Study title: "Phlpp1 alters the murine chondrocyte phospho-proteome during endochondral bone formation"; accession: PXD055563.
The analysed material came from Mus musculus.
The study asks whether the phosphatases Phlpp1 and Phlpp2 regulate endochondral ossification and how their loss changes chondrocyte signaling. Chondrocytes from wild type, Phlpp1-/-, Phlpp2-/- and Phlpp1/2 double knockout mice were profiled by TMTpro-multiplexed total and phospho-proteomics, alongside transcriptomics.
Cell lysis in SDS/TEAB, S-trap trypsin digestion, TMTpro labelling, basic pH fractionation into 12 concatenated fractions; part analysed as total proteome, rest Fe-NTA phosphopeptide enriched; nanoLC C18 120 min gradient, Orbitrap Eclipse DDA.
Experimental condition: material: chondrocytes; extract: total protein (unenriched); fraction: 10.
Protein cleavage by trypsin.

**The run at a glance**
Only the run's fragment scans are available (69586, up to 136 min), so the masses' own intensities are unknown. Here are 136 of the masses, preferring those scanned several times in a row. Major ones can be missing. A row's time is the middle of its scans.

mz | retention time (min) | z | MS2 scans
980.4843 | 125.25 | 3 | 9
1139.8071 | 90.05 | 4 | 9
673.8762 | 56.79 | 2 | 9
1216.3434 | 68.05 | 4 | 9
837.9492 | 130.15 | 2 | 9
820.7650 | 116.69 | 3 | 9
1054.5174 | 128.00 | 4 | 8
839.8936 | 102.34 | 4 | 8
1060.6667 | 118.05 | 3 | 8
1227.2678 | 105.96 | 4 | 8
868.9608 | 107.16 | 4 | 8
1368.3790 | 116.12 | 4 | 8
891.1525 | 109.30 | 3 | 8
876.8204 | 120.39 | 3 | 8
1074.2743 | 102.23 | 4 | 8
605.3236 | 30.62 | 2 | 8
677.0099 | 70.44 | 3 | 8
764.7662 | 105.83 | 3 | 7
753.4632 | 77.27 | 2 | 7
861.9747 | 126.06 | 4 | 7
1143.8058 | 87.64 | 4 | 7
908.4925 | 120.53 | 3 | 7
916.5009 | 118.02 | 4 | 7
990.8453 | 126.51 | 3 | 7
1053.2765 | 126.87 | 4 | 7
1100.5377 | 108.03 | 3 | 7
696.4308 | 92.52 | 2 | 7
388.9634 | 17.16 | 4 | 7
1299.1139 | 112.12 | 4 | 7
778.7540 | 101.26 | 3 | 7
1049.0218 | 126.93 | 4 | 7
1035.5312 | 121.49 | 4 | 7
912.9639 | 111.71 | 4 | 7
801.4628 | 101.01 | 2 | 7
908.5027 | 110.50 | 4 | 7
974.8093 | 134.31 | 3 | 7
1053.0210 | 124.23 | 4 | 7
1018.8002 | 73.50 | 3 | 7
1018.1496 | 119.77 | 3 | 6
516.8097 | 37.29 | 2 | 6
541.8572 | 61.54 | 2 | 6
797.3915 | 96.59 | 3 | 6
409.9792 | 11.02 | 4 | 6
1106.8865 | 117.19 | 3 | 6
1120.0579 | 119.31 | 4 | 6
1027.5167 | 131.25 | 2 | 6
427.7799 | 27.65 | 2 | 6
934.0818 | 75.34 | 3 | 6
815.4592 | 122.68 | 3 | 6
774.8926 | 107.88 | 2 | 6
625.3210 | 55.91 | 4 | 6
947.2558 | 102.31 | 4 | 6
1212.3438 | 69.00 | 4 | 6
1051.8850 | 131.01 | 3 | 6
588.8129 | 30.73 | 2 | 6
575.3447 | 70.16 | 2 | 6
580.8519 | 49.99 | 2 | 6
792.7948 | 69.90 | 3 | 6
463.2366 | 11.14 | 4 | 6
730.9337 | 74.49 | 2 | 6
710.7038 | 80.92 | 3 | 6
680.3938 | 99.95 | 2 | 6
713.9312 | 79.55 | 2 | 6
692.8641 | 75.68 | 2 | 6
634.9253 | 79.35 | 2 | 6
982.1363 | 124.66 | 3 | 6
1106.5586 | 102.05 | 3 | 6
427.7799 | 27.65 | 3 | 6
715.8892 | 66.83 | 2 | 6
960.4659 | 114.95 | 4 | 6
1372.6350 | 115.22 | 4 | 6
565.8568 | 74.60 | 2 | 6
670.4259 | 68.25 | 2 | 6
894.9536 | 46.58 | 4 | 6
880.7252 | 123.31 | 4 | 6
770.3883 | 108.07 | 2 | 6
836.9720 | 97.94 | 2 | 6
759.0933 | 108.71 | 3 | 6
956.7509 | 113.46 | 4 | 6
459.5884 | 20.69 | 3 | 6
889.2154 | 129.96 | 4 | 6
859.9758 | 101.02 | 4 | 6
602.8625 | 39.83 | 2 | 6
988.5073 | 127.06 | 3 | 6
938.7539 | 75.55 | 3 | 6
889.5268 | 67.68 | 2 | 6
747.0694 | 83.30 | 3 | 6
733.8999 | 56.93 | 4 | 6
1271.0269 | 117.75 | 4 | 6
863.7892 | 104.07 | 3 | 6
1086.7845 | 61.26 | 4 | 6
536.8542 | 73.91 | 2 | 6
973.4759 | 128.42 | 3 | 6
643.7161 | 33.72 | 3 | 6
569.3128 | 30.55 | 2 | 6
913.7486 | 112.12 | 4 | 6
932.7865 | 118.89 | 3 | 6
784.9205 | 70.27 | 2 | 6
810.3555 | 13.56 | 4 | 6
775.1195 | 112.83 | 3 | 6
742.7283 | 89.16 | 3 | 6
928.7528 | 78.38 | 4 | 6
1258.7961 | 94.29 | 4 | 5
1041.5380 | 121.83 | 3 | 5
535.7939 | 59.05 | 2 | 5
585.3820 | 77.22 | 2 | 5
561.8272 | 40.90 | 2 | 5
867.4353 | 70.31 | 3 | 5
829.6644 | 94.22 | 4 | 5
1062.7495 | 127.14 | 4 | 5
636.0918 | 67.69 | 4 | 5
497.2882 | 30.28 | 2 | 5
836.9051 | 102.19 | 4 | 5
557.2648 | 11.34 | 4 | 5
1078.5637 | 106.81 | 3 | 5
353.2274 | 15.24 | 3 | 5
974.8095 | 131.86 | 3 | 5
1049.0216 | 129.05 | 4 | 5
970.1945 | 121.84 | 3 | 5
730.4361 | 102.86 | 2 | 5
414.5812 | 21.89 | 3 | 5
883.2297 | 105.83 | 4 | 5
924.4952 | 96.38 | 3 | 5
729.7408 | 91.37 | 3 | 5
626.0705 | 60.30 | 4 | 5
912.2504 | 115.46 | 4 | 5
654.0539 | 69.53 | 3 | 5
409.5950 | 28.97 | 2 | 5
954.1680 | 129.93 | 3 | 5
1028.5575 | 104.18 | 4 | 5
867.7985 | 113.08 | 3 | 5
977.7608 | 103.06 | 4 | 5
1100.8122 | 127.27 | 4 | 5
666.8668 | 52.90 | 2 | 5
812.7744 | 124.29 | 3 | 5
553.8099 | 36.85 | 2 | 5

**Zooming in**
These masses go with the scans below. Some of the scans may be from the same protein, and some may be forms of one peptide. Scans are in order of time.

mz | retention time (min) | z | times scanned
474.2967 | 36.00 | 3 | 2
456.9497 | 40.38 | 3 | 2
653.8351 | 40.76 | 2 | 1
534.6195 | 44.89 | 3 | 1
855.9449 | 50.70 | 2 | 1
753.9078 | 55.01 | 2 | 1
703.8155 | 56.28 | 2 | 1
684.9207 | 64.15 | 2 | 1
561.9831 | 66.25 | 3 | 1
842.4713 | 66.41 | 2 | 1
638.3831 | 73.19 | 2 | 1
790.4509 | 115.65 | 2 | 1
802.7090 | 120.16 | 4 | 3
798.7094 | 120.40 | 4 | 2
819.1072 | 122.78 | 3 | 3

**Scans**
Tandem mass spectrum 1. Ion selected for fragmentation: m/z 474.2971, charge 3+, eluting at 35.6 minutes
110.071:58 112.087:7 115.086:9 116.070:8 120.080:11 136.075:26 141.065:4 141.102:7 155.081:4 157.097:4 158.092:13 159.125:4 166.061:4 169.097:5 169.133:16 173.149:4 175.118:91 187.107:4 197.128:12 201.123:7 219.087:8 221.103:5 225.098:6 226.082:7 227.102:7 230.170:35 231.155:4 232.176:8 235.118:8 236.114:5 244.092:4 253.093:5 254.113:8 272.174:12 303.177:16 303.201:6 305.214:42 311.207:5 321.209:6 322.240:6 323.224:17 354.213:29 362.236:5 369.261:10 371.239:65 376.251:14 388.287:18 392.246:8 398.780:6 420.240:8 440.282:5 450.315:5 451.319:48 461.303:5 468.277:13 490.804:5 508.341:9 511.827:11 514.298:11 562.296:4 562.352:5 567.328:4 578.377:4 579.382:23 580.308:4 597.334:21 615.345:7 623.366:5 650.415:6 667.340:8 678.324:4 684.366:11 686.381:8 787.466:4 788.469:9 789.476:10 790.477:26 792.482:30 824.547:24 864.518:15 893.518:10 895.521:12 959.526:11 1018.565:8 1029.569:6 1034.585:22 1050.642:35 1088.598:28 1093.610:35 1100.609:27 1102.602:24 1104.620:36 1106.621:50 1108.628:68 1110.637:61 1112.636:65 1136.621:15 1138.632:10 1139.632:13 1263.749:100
Annotated peaks: 175.118 -> y1, 371.239 -> y3, 597.334 -> y5, 684.366 -> y6, 369.261 -> b1 2+, 824.547 -> b2, 461.303 -> b3 2+, 1050.642 -> b4, 158.092 -> y1-NH3, 354.213 -> y3-NH3, 580.308 -> y5-NH3, 667.340 -> y6-NH3, 112.087 -> immonium R-NH3, 305.214 -> cleaved tag
Matches: {"[+304.2071]-K[+304.2071]SPEPVR": "good"}
From: CCN family member 1 (Ccn1, P18406)

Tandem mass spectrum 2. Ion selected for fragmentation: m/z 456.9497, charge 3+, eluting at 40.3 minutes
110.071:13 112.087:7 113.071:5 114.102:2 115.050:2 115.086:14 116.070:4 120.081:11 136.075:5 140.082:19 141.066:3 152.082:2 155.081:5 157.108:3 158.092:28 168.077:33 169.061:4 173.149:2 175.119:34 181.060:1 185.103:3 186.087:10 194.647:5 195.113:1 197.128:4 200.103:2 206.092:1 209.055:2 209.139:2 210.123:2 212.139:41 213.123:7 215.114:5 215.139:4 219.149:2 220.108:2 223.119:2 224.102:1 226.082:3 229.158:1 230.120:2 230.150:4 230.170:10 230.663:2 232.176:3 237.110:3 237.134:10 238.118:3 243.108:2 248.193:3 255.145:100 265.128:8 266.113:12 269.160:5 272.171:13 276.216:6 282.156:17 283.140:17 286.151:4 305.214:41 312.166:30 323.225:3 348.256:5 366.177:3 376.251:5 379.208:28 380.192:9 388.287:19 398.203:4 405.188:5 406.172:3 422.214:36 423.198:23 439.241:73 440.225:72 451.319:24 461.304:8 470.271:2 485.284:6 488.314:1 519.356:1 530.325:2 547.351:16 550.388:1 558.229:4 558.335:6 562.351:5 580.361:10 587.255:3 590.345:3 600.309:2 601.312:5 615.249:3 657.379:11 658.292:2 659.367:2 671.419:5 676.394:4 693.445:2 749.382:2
Annotated peaks: 451.319 -> y1, 580.361 -> y2, 693.445 -> y3, 562.351 -> b3, 676.394 -> b4, 659.367 -> b4-NH3, 305.214 -> cleaved tag
Matches: {"[+304.2071]-LGSNIEK[+304.2071]": "fair", "[+304.2071]-IGSNLEK[+304.2071]": "speculative"}
From: Spermatogenesis-associated serine-rich protein 2 (Spats2, Q8K1N4) (or a close relative)

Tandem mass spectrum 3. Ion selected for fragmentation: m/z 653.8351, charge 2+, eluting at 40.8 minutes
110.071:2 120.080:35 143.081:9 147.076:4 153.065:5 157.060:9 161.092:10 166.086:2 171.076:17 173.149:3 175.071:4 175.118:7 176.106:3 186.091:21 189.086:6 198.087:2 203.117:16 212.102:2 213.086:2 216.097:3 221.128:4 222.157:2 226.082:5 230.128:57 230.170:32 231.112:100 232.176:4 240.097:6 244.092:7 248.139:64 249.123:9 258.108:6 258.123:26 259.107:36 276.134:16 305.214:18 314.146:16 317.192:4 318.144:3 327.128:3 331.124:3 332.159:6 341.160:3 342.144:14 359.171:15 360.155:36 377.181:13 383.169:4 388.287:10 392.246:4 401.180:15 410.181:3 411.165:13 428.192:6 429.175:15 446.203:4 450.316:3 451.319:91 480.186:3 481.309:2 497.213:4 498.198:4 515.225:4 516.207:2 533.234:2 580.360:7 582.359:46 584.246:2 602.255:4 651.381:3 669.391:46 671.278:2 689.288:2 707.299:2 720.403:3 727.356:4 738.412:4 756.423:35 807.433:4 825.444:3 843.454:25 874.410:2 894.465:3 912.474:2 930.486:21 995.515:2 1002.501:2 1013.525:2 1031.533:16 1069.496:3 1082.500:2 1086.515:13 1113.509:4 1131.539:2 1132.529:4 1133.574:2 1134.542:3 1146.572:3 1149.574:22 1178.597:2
Annotated peaks: 451.319 -> y1, 582.359 -> y2, 669.391 -> y3, 756.423 -> y4, 843.454 -> y5, 930.486 -> y6, 1031.533 -> y7, 1178.597 -> y8, 276.134 -> b2, 377.181 -> b3, 651.381 -> y3-H2O, 738.412 -> y4-H2O, 825.444 -> y5-H2O, 912.474 -> y6-H2O, 1013.525 -> y7-H2O, 258.123 -> b2-H2O, 259.107 -> b2-NH3, 359.171 -> b3-H2O, 360.155 -> b3-NH3, 446.203 -> b4-H2O, 533.234 -> b5-H2O, 707.299 -> b7-H2O, 248.139 -> a2, 147.076 -> int. SS-CO, 157.060 -> int. SS-H2O, 161.092 -> int. TS-CO, 171.076 -> int. TS-H2O, 175.071 -> int. SS, 189.086 -> int. TS, 221.128 -> int. FT-CO, 231.112 -> int. FT-H2O, 249.123 -> int. FT, 120.080 -> immonium F, 305.214 -> cleaved tag
Matches: {"QFTSSSSMK[+304.2071]": "firm"}
From: Keratin, type I cytoskeletal 16 (KRT16, P08779, Homo sapiens) (or a close relative), a common contaminant

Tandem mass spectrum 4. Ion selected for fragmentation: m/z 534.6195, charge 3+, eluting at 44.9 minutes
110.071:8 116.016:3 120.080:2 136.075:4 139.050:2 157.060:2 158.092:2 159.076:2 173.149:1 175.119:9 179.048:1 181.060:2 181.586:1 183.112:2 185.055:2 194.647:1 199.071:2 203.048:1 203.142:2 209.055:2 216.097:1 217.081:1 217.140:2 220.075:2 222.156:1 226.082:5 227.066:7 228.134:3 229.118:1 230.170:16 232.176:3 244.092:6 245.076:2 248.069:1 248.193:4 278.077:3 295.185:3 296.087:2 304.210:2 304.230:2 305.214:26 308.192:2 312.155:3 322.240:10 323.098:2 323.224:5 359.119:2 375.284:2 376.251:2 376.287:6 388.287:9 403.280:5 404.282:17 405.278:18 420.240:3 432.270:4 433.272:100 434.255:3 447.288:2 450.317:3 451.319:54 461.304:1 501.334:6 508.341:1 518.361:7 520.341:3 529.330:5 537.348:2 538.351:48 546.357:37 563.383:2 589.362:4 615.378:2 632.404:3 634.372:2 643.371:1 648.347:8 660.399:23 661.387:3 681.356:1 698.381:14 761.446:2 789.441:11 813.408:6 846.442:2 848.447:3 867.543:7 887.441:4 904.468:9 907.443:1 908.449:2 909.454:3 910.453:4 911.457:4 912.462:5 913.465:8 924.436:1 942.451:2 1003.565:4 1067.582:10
Annotated peaks: 451.319 -> y1, 538.351 -> y2, 698.381 -> y3, 813.408 -> y4, 942.451 -> y5, 433.272 -> b1, 546.357 -> b2, 660.399 -> b3, 789.441 -> b4, 904.468 -> b5, 520.341 -> y2-H2O, 681.356 -> y3-NH3, 924.436 -> y5-H2O, 529.330 -> b2-NH3, 643.371 -> b3-NH3, 887.441 -> b5-NH3, 405.278 -> a1, 518.361 -> a2, 632.404 -> a3, 761.446 -> a4, 216.097 -> int. NE-CO, 217.081 -> int. ED-CO, 220.075 -> int. C[+57.0215]S-CO, 226.082 -> int. NE-H2O, 227.066 -> int. ED-H2O, 228.134 -> int. LN, 244.092 -> int. NE, 245.076 -> int. ED, 248.069 -> int. C[+57.0215]S, 359.119 -> int. NED, 305.214 -> cleaved tag
Matches: {"[+304.2071]-QLNEDC[+57.0215]SK[+304.2071]": "firm"}
From: CCN family member 1 (Ccn1, P18406)

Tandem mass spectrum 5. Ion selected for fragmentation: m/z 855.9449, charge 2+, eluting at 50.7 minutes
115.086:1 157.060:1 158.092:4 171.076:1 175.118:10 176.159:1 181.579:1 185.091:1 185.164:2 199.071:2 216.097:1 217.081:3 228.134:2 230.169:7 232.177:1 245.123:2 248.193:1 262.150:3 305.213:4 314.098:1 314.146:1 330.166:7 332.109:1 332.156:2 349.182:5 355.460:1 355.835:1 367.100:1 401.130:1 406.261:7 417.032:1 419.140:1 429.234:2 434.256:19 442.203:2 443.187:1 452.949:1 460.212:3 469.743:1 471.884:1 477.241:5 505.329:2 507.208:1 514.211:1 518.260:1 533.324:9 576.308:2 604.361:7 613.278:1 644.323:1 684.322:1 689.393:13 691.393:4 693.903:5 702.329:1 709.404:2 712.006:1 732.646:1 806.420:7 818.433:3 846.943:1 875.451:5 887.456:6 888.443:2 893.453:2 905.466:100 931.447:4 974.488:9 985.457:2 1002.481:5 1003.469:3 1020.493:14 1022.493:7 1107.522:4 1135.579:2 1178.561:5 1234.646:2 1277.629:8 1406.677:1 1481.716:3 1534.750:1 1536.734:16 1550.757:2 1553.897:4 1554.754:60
Annotated peaks: 175.118 -> y1, 262.150 -> y2, 349.182 -> y3, 477.241 -> y4, 576.308 -> y5, 689.393 -> y6, 818.433 -> y7, 905.466 -> y8, 1020.493 -> y9, 1107.522 -> y10, 1178.561 -> y11, 1277.629 -> y12, 434.256 -> b1, 533.324 -> b2, 604.361 -> b3, 691.393 -> b4, 806.420 -> b5, 893.453 -> b6, 1022.493 -> b7, 1135.579 -> b8, 1234.646 -> b9, 158.092 -> y1-NH3, 245.123 -> y2-NH3, 332.156 -> y3-NH3, 460.212 -> y4-NH3, 887.456 -> y8-H2O, 888.443 -> y8-NH3, 1002.481 -> y9-H2O, 1003.469 -> y9-NH3, 406.261 -> a1, 505.329 -> a2, 846.943 -> parent-H2O 2+, 199.071 -> int. SE-H2O, 216.097 -> int. QS, 217.081 -> int. SE, 228.134 -> int. VQ, 314.098 -> int. N[+0.9840]SE-H2O, 330.166 -> int. SEL, 332.109 -> int. N[+0.9840]SE, 419.140 -> int. SN[+0.9840]SE, 429.234 -> int. SELV, 305.213 -> cleaved tag
Matches: {"[+304.2071]-EVASN[+0.9840]SELVQSSR": "firm"}
From: Keratin, type I cytoskeletal 16 (KRT16, P08779, Homo sapiens) (or a close relative), a common contaminant

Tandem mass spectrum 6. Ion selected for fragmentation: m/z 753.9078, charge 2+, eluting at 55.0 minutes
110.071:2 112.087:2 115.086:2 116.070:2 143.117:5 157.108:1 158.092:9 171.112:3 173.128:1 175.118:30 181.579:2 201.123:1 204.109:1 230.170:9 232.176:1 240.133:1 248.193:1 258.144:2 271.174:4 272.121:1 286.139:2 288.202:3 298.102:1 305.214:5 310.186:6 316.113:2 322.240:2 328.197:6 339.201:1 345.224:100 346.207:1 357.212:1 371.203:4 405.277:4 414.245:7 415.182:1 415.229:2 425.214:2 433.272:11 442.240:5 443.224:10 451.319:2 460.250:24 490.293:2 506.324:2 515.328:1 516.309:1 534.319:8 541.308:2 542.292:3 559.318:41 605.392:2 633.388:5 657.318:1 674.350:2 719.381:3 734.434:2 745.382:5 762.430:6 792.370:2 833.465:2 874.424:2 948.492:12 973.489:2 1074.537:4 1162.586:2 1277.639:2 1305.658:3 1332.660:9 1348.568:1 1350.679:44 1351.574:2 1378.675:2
Annotated peaks: 175.118 -> y1, 288.202 -> y2, 345.224 -> y3, 460.250 -> y4, 559.318 -> y5, 674.350 -> y6, 745.382 -> y7, 874.424 -> y8, 973.489 -> y9, 1074.537 -> y10, 433.272 -> b1, 534.319 -> b2, 633.388 -> b3, 762.430 -> b4, 833.465 -> b5, 948.492 -> b6, 1162.586 -> b8, 157.108 -> y1-H2O, 158.092 -> y1-NH3, 271.174 -> y2-NH3, 328.197 -> y3-NH3, 442.240 -> y4-H2O, 443.224 -> y4-NH3, 542.292 -> y5-NH3, 657.318 -> y6-NH3, 516.309 -> b2-H2O, 405.277 -> a1, 506.324 -> a2, 605.392 -> a3, 734.434 -> a4, 143.117 -> int. GL-CO, 171.112 -> int. GL, 173.128 -> int. TV-CO, 201.123 -> int. TV, 272.121 -> int. VN[+0.9840]G, 286.139 -> int. ADV, 298.102 -> int. EAD-H2O, 316.113 -> int. EAD, 415.182 -> int. VEAD, 112.087 -> immonium R-NH3, 305.214 -> cleaved tag
Matches: {"[+304.2071]-QTVEADVN[+0.9840]GLR": "firm"}
From: Keratin, type I cytoskeletal 16 (KRT16, P08779, Homo sapiens) (or a close relative), a common contaminant

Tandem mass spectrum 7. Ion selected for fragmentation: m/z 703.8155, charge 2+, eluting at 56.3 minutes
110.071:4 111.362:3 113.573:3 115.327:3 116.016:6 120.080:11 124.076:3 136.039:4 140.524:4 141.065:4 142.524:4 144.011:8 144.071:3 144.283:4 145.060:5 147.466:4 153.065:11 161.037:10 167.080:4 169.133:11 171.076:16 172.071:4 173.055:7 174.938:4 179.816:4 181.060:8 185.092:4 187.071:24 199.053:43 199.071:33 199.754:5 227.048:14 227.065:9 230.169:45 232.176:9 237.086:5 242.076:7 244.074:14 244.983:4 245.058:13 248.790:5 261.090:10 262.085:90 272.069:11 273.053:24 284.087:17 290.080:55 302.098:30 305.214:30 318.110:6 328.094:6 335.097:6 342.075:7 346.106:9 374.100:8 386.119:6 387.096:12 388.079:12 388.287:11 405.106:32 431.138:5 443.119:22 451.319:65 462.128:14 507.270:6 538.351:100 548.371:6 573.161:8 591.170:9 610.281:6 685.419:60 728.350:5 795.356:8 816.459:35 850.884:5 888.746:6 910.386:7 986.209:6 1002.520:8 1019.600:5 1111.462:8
Annotated peaks: 451.319 -> y1, 538.351 -> y2, 685.419 -> y3, 816.459 -> y4, 1002.520 -> y6, 290.080 -> b2, 405.106 -> b3, 462.128 -> b4, 591.170 -> b5, 272.069 -> b2-H2O, 387.096 -> b3-H2O, 573.161 -> b5-H2O, 262.085 -> a2, 145.060 -> int. DG-CO, 173.055 -> int. DG, 187.071 -> int. GE, 261.090 -> int. EM, 284.087 -> int. EDG-H2O, 302.098 -> int. EDG, 318.110 -> int. GEM, 431.138 -> int. EDGE, 120.080 -> immonium F, 305.214 -> cleaved tag
Matches: {"C[+57.0215]EDGEMFSK[+304.2071]": "firm"}
From: CCN family member 1 (Ccn1, P18406)

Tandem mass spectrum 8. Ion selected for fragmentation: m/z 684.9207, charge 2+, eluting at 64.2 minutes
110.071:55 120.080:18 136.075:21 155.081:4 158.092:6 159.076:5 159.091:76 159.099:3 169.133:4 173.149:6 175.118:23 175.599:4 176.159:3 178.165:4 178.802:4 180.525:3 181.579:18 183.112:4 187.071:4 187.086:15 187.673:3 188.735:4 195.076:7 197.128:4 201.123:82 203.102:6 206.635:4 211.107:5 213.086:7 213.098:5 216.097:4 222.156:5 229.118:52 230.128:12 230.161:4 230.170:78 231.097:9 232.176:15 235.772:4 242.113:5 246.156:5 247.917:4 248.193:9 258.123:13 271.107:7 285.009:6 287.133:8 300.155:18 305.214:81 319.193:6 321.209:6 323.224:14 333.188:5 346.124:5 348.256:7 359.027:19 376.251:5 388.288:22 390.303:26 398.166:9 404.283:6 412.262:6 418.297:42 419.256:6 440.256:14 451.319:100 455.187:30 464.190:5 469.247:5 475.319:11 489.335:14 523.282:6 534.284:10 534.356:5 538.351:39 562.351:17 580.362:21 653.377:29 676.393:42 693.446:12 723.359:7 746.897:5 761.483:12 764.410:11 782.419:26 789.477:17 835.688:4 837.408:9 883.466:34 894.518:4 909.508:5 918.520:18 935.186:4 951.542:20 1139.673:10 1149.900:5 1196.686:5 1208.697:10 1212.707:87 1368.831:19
Annotated peaks: 451.319 -> y1, 580.362 -> y2, 693.446 -> y3, 894.518 -> y5, 951.542 -> y6, 418.297 -> b1, 475.319 -> b2, 562.351 -> b3, 676.393 -> b4, 789.477 -> b5, 918.520 -> b6, 390.303 -> a1, 534.356 -> a3, 761.483 -> a5, 1368.831 -> parent, 305.214 -> cleaved tag
Matches: {"[+304.2071]-LGSNIEK[+304.2071]": "good", "[+304.2071]-IGSNLEK[+304.2071]": "speculative"}
From: Spermatogenesis-associated serine-rich protein 2 (Spats2, Q8K1N4) (or a close relative)

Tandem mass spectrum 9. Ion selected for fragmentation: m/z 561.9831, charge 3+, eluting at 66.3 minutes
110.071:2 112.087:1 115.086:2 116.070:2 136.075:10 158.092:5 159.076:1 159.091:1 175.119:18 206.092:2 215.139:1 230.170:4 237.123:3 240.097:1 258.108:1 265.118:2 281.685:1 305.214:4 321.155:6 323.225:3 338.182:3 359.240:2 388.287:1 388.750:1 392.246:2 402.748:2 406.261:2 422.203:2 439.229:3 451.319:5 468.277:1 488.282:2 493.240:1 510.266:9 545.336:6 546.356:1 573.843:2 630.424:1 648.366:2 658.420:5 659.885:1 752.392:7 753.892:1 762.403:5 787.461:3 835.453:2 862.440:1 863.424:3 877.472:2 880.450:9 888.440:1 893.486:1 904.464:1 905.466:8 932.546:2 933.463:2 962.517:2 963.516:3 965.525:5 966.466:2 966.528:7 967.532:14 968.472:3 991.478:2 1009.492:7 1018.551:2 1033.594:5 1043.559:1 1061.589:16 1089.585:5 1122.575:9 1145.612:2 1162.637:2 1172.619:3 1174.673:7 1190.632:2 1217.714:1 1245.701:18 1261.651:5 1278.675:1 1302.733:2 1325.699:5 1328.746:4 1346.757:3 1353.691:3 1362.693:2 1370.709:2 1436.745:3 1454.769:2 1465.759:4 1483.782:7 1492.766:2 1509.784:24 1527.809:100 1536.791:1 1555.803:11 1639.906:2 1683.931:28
Annotated peaks: 175.119 -> y1, 338.182 -> y2, 439.229 -> y3, 510.266 -> y4, 752.392 -> y6, 880.450 -> y7, 1009.492 -> y8, 1122.575 -> y9, 1278.675 -> y10, 406.261 -> b1, 281.685 -> b2 2+, 402.748 -> b4 2+, 932.546 -> b5, 1061.589 -> b6, 1174.673 -> b7, 1245.701 -> b8, 1346.757 -> b9, 158.092 -> y1-NH3, 321.155 -> y2-NH3, 422.203 -> y3-NH3, 493.240 -> y4-NH3, 862.440 -> y7-H2O, 863.424 -> y7-NH3, 991.478 -> y8-H2O, 1261.651 -> y10-NH3, 545.336 -> b2-NH3, 658.420 -> b3-NH3, 787.461 -> b4-NH3, 1328.746 -> b9-H2O, 1033.594 -> a6, 1217.714 -> a8, 1683.931 -> parent, 112.087 -> immonium R-NH3, 136.075 -> immonium Y, 305.214 -> cleaved tag
Matches: {"[+304.2071]-TRLEQEIATYR": "firm"}
From: Keratin, type I cytoskeletal 16 (KRT16, P08779, Homo sapiens) (or a close relative), a common contaminant

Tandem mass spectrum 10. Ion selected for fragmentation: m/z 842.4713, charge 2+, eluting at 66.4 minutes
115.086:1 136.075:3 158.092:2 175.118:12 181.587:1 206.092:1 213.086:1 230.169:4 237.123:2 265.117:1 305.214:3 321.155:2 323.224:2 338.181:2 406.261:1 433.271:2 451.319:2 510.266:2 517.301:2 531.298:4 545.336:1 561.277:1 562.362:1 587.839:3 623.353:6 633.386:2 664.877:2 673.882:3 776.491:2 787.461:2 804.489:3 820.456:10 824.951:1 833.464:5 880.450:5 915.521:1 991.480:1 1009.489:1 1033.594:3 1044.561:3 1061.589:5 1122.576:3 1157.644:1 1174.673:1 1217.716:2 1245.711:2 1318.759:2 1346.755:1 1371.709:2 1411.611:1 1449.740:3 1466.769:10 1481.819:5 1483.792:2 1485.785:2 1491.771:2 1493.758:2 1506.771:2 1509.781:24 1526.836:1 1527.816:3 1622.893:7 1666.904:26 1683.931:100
The same neutral mass as scan 9, at another charge and at about the same time. Recurring here: that scan's b8, b9, y1, y2, y4, y7, y8 and y9.
Annotated peaks: 175.118 -> y1, 338.181 -> y2, 510.266 -> y4, 623.353 -> y5, 880.450 -> y7, 1009.489 -> y8, 1122.576 -> y9, 406.261 -> b1, 562.362 -> b2, 804.489 -> b4, 1061.589 -> b6, 531.298 -> b6 2+, 1174.673 -> b7, 587.839 -> b7 2+, 1245.711 -> b8, 1346.755 -> b9, 673.882 -> b9 2+, 158.092 -> y1-NH3, 321.155 -> y2-NH3, 991.480 -> y8-H2O, 545.336 -> b2-NH3, 787.461 -> b4-NH3, 915.521 -> b5-NH3, 1044.561 -> b6-NH3, 1157.644 -> b7-NH3, 664.877 -> b9-H2O 2+, 776.491 -> a4, 1033.594 -> a6, 1217.716 -> a8, 1318.759 -> a9, 833.464 -> parent-H2O 2+, 1683.931 -> parent, 136.075 -> immonium Y, 305.214 -> cleaved tag
Matches: {"[+304.2071]-TRLEQEIATYR": "firm"}
From: Keratin, type I cytoskeletal 16 (KRT16, P08779, Homo sapiens) (or a close relative), a common contaminant

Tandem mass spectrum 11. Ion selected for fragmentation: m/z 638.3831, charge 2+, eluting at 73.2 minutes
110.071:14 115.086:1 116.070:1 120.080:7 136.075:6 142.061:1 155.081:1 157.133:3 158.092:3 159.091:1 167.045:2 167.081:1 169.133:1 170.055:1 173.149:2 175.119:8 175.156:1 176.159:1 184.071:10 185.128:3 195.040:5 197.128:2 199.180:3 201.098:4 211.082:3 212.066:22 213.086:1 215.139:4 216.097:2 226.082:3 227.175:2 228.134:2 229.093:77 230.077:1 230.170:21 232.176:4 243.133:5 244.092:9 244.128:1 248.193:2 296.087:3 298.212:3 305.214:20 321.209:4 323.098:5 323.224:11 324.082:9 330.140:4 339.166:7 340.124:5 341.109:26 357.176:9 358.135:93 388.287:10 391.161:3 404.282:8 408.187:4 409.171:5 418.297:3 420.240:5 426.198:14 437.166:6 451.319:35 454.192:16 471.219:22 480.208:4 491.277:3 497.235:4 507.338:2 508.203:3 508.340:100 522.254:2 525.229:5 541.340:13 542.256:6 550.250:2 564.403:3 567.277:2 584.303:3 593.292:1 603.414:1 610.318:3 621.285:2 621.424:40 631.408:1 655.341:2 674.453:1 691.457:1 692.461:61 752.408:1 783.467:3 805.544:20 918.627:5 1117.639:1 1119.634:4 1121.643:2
Annotated peaks: 451.319 -> y1, 508.340 -> y2, 621.424 -> y3, 692.461 -> y4, 805.544 -> y5, 918.627 -> y6, 229.093 -> b2, 358.135 -> b3, 471.219 -> b4, 584.303 -> b5, 655.341 -> b6, 603.414 -> y3-H2O, 674.453 -> y4-H2O, 211.082 -> b2-H2O, 212.066 -> b2-NH3, 340.124 -> b3-H2O, 341.109 -> b3-NH3, 454.192 -> b4-NH3, 567.277 -> b5-NH3, 201.098 -> a2, 330.140 -> a3, 157.133 -> int. IA-CO, 185.128 -> int. IA, 199.180 -> int. LI-CO, 215.139 -> int. EL-CO, 216.097 -> int. NE-CO, 226.082 -> int. NE-H2O, 227.175 -> int. LI, 243.133 -> int. EL, 244.092 -> int. NE, 298.212 -> int. LIA, 339.166 -> int. NEL-H2O, 357.176 -> int. NEL, 305.214 -> cleaved tag
Matches: {"NNELIAIGK[+304.2071]": "firm"}
From: CCN family member 1 (Ccn1, P18406)

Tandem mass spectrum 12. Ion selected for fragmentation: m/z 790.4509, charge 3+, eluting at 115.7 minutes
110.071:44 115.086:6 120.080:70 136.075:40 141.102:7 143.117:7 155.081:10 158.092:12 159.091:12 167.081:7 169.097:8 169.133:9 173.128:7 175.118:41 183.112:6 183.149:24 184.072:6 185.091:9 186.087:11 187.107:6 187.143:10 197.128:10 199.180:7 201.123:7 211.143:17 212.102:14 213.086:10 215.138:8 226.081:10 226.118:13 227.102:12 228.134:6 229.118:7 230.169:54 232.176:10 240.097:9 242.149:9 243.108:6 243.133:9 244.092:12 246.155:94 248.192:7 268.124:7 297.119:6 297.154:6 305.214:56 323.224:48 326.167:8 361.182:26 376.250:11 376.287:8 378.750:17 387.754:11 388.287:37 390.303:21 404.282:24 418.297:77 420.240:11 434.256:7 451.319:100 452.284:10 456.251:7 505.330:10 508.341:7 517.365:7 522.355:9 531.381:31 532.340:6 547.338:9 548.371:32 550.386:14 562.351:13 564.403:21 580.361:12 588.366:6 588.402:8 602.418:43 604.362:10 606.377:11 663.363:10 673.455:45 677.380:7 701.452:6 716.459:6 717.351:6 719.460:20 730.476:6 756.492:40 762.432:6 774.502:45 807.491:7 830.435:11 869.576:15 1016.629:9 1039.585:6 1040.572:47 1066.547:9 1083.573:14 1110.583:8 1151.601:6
Annotated peaks: 175.118 -> y1, 246.155 -> y2, 361.182 -> y3, 717.351 -> y6, 830.435 -> y7, 1040.572 -> y9, 418.297 -> b1, 531.381 -> b2, 602.418 -> b3, 673.455 -> b4, 774.502 -> b5, 1016.629 -> b7, 158.092 -> y1-NH3, 1151.601 -> y10-NH3, 756.492 -> b5-H2O, 869.576 -> b6-H2O, 390.303 -> a1, 297.154 -> int. AQP, 452.284 -> int. QPIL, 305.214 -> cleaved tag
Matches: {"[+304.2071]-IIAATIENAQPILQIDN[+0.9840]AR": "firm"}
From: Keratin, type I cytoskeletal 16 (KRT16, P08779, Homo sapiens) (or a close relative), a common contaminant

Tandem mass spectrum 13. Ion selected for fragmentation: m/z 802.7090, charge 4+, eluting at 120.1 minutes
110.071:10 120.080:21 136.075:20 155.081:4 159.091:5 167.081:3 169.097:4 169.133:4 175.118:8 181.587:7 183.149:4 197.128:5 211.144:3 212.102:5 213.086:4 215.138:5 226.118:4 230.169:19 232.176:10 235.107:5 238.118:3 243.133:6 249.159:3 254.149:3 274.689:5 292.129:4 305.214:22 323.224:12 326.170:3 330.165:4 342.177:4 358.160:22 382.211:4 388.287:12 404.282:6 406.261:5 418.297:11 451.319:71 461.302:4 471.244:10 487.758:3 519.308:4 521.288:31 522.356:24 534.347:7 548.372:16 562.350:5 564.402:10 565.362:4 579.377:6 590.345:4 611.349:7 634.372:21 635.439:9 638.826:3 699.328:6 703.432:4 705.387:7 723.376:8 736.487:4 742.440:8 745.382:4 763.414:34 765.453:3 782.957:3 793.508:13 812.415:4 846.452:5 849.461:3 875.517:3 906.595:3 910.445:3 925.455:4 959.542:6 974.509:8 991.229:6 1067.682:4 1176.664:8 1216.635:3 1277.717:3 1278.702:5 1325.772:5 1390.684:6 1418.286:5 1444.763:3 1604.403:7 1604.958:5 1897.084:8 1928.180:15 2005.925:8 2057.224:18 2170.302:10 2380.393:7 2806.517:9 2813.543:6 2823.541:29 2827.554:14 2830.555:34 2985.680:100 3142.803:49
Annotated peaks: 451.319 -> y1, 1067.682 -> y6, 534.347 -> y6 2+, 1325.772 -> y8, 1928.180 -> y11, 2057.224 -> y12, 2170.302 -> y13, 406.261 -> b1, 521.288 -> b2, 634.372 -> b3, 763.414 -> b4, 910.445 -> b5, 846.452 -> b5-CH4SO, 974.509 -> b6-CH4SO, 1216.635 -> b8-CH4SO, 1604.403 -> parent 2+, 358.160 -> int. DLE, 136.075 -> immonium Y, 305.214 -> cleaved tag
Matches: {"[+304.2071]-TDLEM[+15.9949]QIEGLK[+304.2071]EELAYLRK[+304.2071]": "firm"}
From: Keratin, type I cytoskeletal 16 (KRT16, P08779, Homo sapiens) (or a close relative), a common contaminant

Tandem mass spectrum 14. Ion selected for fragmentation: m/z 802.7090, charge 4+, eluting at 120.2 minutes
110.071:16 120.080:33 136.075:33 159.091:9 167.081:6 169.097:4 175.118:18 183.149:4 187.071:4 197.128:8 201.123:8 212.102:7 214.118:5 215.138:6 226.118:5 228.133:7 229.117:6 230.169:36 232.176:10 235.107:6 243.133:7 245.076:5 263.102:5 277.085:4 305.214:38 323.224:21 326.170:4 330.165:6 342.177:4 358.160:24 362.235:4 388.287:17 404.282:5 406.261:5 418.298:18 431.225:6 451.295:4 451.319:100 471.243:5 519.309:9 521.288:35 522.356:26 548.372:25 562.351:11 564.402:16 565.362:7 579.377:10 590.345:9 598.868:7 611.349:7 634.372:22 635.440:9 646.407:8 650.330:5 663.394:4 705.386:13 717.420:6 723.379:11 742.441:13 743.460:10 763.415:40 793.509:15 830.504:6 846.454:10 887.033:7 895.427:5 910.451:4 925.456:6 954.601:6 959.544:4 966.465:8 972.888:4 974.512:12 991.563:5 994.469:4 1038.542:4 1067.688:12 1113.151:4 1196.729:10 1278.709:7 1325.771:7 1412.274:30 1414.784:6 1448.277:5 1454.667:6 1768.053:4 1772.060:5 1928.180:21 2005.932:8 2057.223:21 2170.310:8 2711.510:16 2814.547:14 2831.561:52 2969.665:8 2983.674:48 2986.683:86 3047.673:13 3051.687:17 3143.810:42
Same precursor as scan 13 and at about the same time. The peaks in common include that scan's b4, b5, y1, y6, y8, y11, y12 and y13.
Annotated peaks: 451.319 -> y1, 954.601 -> y5, 1067.688 -> y6, 1196.729 -> y7, 598.868 -> y7 2+, 1325.771 -> y8, 663.394 -> y8 2+, 1928.180 -> y11, 2057.223 -> y12, 2170.310 -> y13, 406.261 -> b1, 521.288 -> b2, 634.372 -> b3, 763.415 -> b4, 910.451 -> b5, 1278.709 -> y16-H2O 2+, 846.454 -> b5-CH4SO, 974.512 -> b6-CH4SO, 358.160 -> int. DLE, 136.075 -> immonium Y, 305.214 -> cleaved tag
Matches: {"[+304.2071]-TDLEM[+15.9949]QIEGLK[+304.2071]EELAYLRK[+304.2071]": "firm"}
From: Keratin, type I cytoskeletal 16 (KRT16, P08779, Homo sapiens) (or a close relative), a common contaminant

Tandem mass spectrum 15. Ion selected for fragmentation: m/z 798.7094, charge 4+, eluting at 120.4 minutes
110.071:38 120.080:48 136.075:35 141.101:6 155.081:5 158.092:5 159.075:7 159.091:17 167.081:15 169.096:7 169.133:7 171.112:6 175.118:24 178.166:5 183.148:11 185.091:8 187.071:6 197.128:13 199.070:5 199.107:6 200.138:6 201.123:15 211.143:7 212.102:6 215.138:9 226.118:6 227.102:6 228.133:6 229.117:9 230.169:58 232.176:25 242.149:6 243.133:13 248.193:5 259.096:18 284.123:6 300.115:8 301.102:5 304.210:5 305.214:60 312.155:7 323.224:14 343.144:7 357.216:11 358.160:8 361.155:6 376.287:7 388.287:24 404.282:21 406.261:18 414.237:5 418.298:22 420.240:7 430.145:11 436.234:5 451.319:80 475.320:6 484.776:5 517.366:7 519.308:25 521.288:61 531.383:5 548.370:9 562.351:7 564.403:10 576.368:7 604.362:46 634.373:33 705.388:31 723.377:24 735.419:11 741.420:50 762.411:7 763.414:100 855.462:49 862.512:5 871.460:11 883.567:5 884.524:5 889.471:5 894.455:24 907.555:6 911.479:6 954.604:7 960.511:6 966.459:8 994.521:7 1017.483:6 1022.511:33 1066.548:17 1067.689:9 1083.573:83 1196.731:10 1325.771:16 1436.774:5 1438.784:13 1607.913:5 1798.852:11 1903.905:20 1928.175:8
Against scan 13, the neutral mass is about 16.00 Da lighter. Recurring here: scan 13's b1, b2, b3, b4, y1, y6, y8 and y11. Moved by the same mass: scan 13's b5 to 894.455.
Annotated peaks: 451.319 -> y1, 304.210 -> y2 2+, 883.567 -> y4, 954.604 -> y5, 1067.689 -> y6, 1196.731 -> y7, 1325.771 -> y8, 1928.175 -> y11, 406.261 -> b1, 521.288 -> b2, 634.373 -> b3, 763.414 -> b4, 894.455 -> b5, 1022.511 -> b6, 735.419 -> a4, 994.521 -> a6, 358.160 -> int. DLE, 136.075 -> immonium Y, 305.214 -> cleaved tag
Matches: {"[+304.2071]-TDLEMQIEGLK[+304.2071]EELAYLRK[+304.2071]": "firm"}
From: Keratin, type I cytoskeletal 16 (KRT16, P08779, Homo sapiens) (or a close relative), a common contaminant

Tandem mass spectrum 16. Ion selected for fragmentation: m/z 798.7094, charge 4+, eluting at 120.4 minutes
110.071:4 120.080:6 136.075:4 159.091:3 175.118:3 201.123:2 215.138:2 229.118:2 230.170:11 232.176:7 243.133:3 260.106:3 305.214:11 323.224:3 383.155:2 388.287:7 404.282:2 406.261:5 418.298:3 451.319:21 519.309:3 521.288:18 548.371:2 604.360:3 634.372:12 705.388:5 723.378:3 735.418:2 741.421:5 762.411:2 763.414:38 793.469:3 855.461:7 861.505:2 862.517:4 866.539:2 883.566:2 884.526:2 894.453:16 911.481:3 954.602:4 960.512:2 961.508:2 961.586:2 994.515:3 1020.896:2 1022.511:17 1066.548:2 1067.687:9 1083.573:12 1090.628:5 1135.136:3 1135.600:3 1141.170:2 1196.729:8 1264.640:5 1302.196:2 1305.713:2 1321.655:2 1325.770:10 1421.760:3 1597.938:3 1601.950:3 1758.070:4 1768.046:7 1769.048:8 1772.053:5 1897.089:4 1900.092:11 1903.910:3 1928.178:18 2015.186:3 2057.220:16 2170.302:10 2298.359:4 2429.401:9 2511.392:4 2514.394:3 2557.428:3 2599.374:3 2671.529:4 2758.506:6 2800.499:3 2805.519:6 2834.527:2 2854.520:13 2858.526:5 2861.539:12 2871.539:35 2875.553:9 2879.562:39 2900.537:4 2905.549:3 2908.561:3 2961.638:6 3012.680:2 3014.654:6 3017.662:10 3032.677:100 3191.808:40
The same precursor as scan 15 and at about the same time. The peaks in common include scan 15's b6, y1, y4, y5, y6, y7, y8 and y11.
Annotated peaks: 451.319 -> y1, 883.566 -> y4, 954.602 -> y5, 1067.687 -> y6, 1196.729 -> y7, 1325.770 -> y8, 1758.070 -> y9, 1928.178 -> y11, 2057.220 -> y12, 2170.302 -> y13, 2298.359 -> y14, 2429.401 -> y15, 2671.529 -> y17, 406.261 -> b1, 521.288 -> b2, 634.372 -> b3, 763.414 -> b4, 894.453 -> b5, 1022.511 -> b6, 1135.600 -> b7, 1264.640 -> b8, 1321.655 -> b9, 866.539 -> y4-NH3, 1141.170 -> y14-NH3 2+, 735.418 -> a4, 994.515 -> a6, 3191.808 -> parent, 136.075 -> immonium Y, 305.214 -> cleaved tag
Matches: {"[+304.2071]-TDLEMQIEGLK[+304.2071]EELAYLRK[+304.2071]": "firm"}
From: Keratin, type I cytoskeletal 16 (KRT16, P08779, Homo sapiens) (or a close relative), a common contaminant

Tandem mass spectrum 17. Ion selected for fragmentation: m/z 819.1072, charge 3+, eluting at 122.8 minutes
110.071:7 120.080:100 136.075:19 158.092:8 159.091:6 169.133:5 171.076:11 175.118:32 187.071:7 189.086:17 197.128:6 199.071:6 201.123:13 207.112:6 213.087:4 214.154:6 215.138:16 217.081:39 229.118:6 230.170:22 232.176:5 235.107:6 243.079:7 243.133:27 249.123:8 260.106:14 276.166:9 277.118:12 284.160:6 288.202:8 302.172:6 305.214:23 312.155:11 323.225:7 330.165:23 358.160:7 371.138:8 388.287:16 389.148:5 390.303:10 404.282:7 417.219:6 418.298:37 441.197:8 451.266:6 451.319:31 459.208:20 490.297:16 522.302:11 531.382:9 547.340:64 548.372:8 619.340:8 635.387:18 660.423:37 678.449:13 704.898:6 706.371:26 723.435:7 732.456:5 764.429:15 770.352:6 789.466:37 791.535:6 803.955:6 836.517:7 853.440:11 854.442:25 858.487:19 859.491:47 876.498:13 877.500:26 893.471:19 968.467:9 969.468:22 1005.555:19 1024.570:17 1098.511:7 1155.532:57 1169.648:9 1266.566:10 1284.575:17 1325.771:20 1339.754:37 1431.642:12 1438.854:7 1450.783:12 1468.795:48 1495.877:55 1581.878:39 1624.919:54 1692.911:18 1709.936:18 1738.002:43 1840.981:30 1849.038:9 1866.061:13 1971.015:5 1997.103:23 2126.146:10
Annotated peaks: 175.118 -> y1, 288.202 -> y2, 451.266 -> y3, 522.302 -> y4, 635.387 -> y5, 764.429 -> y6, 893.471 -> y7, 1325.771 -> y8, 1438.854 -> y9, 1495.877 -> y10, 1624.919 -> y11, 1738.002 -> y12, 1866.061 -> y13, 1997.103 -> y14, 2126.146 -> y15, 217.081 -> b2, 330.165 -> b3, 459.208 -> b4, 158.092 -> y1-NH3, 803.955 -> y11-H2O 2+, 1849.038 -> y13-NH3, 199.071 -> b2-H2O, 312.155 -> b3-H2O, 441.197 -> b4-H2O, 189.086 -> a2, 302.172 -> a3, 358.160 -> int. DLE, 371.138 -> int. EMQ-H2O, 389.148 -> int. EMQ, 732.456 -> int. EGLK[+304.2071], 136.075 -> immonium Y, 305.214 -> cleaved tag
Matches: {"TDLEMQIEGLK[+304.2071]EELAYLR": "firm"}
From: Keratin, type I cytoskeletal 16 (KRT16, P08779, Homo sapiens) (or a close relative), a common contaminant

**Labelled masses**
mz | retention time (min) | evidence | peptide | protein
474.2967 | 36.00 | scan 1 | [+304.2071]-K[+304.2071]SPEPVR | Ccn1
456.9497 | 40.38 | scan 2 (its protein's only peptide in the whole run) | [+304.2071]-LGSNIEK[+304.2071] (I or L uncertain) | Spats2 (or a close relative) (rests on one peptide)
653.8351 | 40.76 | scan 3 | QFTSSSSMK[+304.2071] | KRT16 of Homo sapiens (or a close relative), a contaminant
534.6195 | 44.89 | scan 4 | [+304.2071]-QLNEDC[+57.0215]SK[+304.2071] | Ccn1
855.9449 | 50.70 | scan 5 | [+304.2071]-EVASN[+0.9840]SELVQSSR | KRT16 of Homo sapiens (or a close relative), a contaminant
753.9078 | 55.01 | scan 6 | [+304.2071]-QTVEADVN[+0.9840]GLR | KRT16 of Homo sapiens (or a close relative), a contaminant
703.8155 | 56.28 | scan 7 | C[+57.0215]EDGEMFSK[+304.2071] | Ccn1
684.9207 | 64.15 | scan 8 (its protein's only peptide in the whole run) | [+304.2071]-LGSNIEK[+304.2071] | Spats2 (or a close relative) (rests on one peptide)
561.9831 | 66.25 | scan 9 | [+304.2071]-TRLEQEIATYR | KRT16 of Homo sapiens (or a close relative), a contaminant
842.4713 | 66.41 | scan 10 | [+304.2071]-TRLEQEIATYR | KRT16 of Homo sapiens (or a close relative), a contaminant
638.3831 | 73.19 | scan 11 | NNELIAIGK[+304.2071] | Ccn1
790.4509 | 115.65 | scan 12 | [+304.2071]-IIAATIENAQPILQIDN[+0.9840]AR | KRT16 of Homo sapiens (or a close relative), a contaminant
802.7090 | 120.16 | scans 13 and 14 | [+304.2071]-TDLEM[+15.9949]QIEGLK[+304.2071]EELAYLRK[+304.2071] | KRT16 of Homo sapiens (or a close relative), a contaminant
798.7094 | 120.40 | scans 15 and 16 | [+304.2071]-TDLEMQIEGLK[+304.2071]EELAYLRK[+304.2071] | KRT16 of Homo sapiens (or a close relative), a contaminant
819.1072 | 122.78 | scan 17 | TDLEMQIEGLK[+304.2071]EELAYLR | KRT16 of Homo sapiens (or a close relative), a contaminant

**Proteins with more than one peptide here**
- Scans 1, 4, 7 and 11: 4 peptides of CCN family member 1 (Ccn1, P18406). These scans cover residues 59-66, 191-199, 289-295 and 335-343 of its 379 residues.
- Scans 3, 5, 6, 9, 10, 12, 13, 14, 15, 16 and 17: 7 peptides of Keratin, type I cytoskeletal 16 (KRT16, P08779, Homo sapiens), a common contaminant. These scans cover residues 7-15, 178-196, 214-224, 235-253, 318-330 and 408-418 of its 473 residues. 2 of the peptides could also come from a close relative.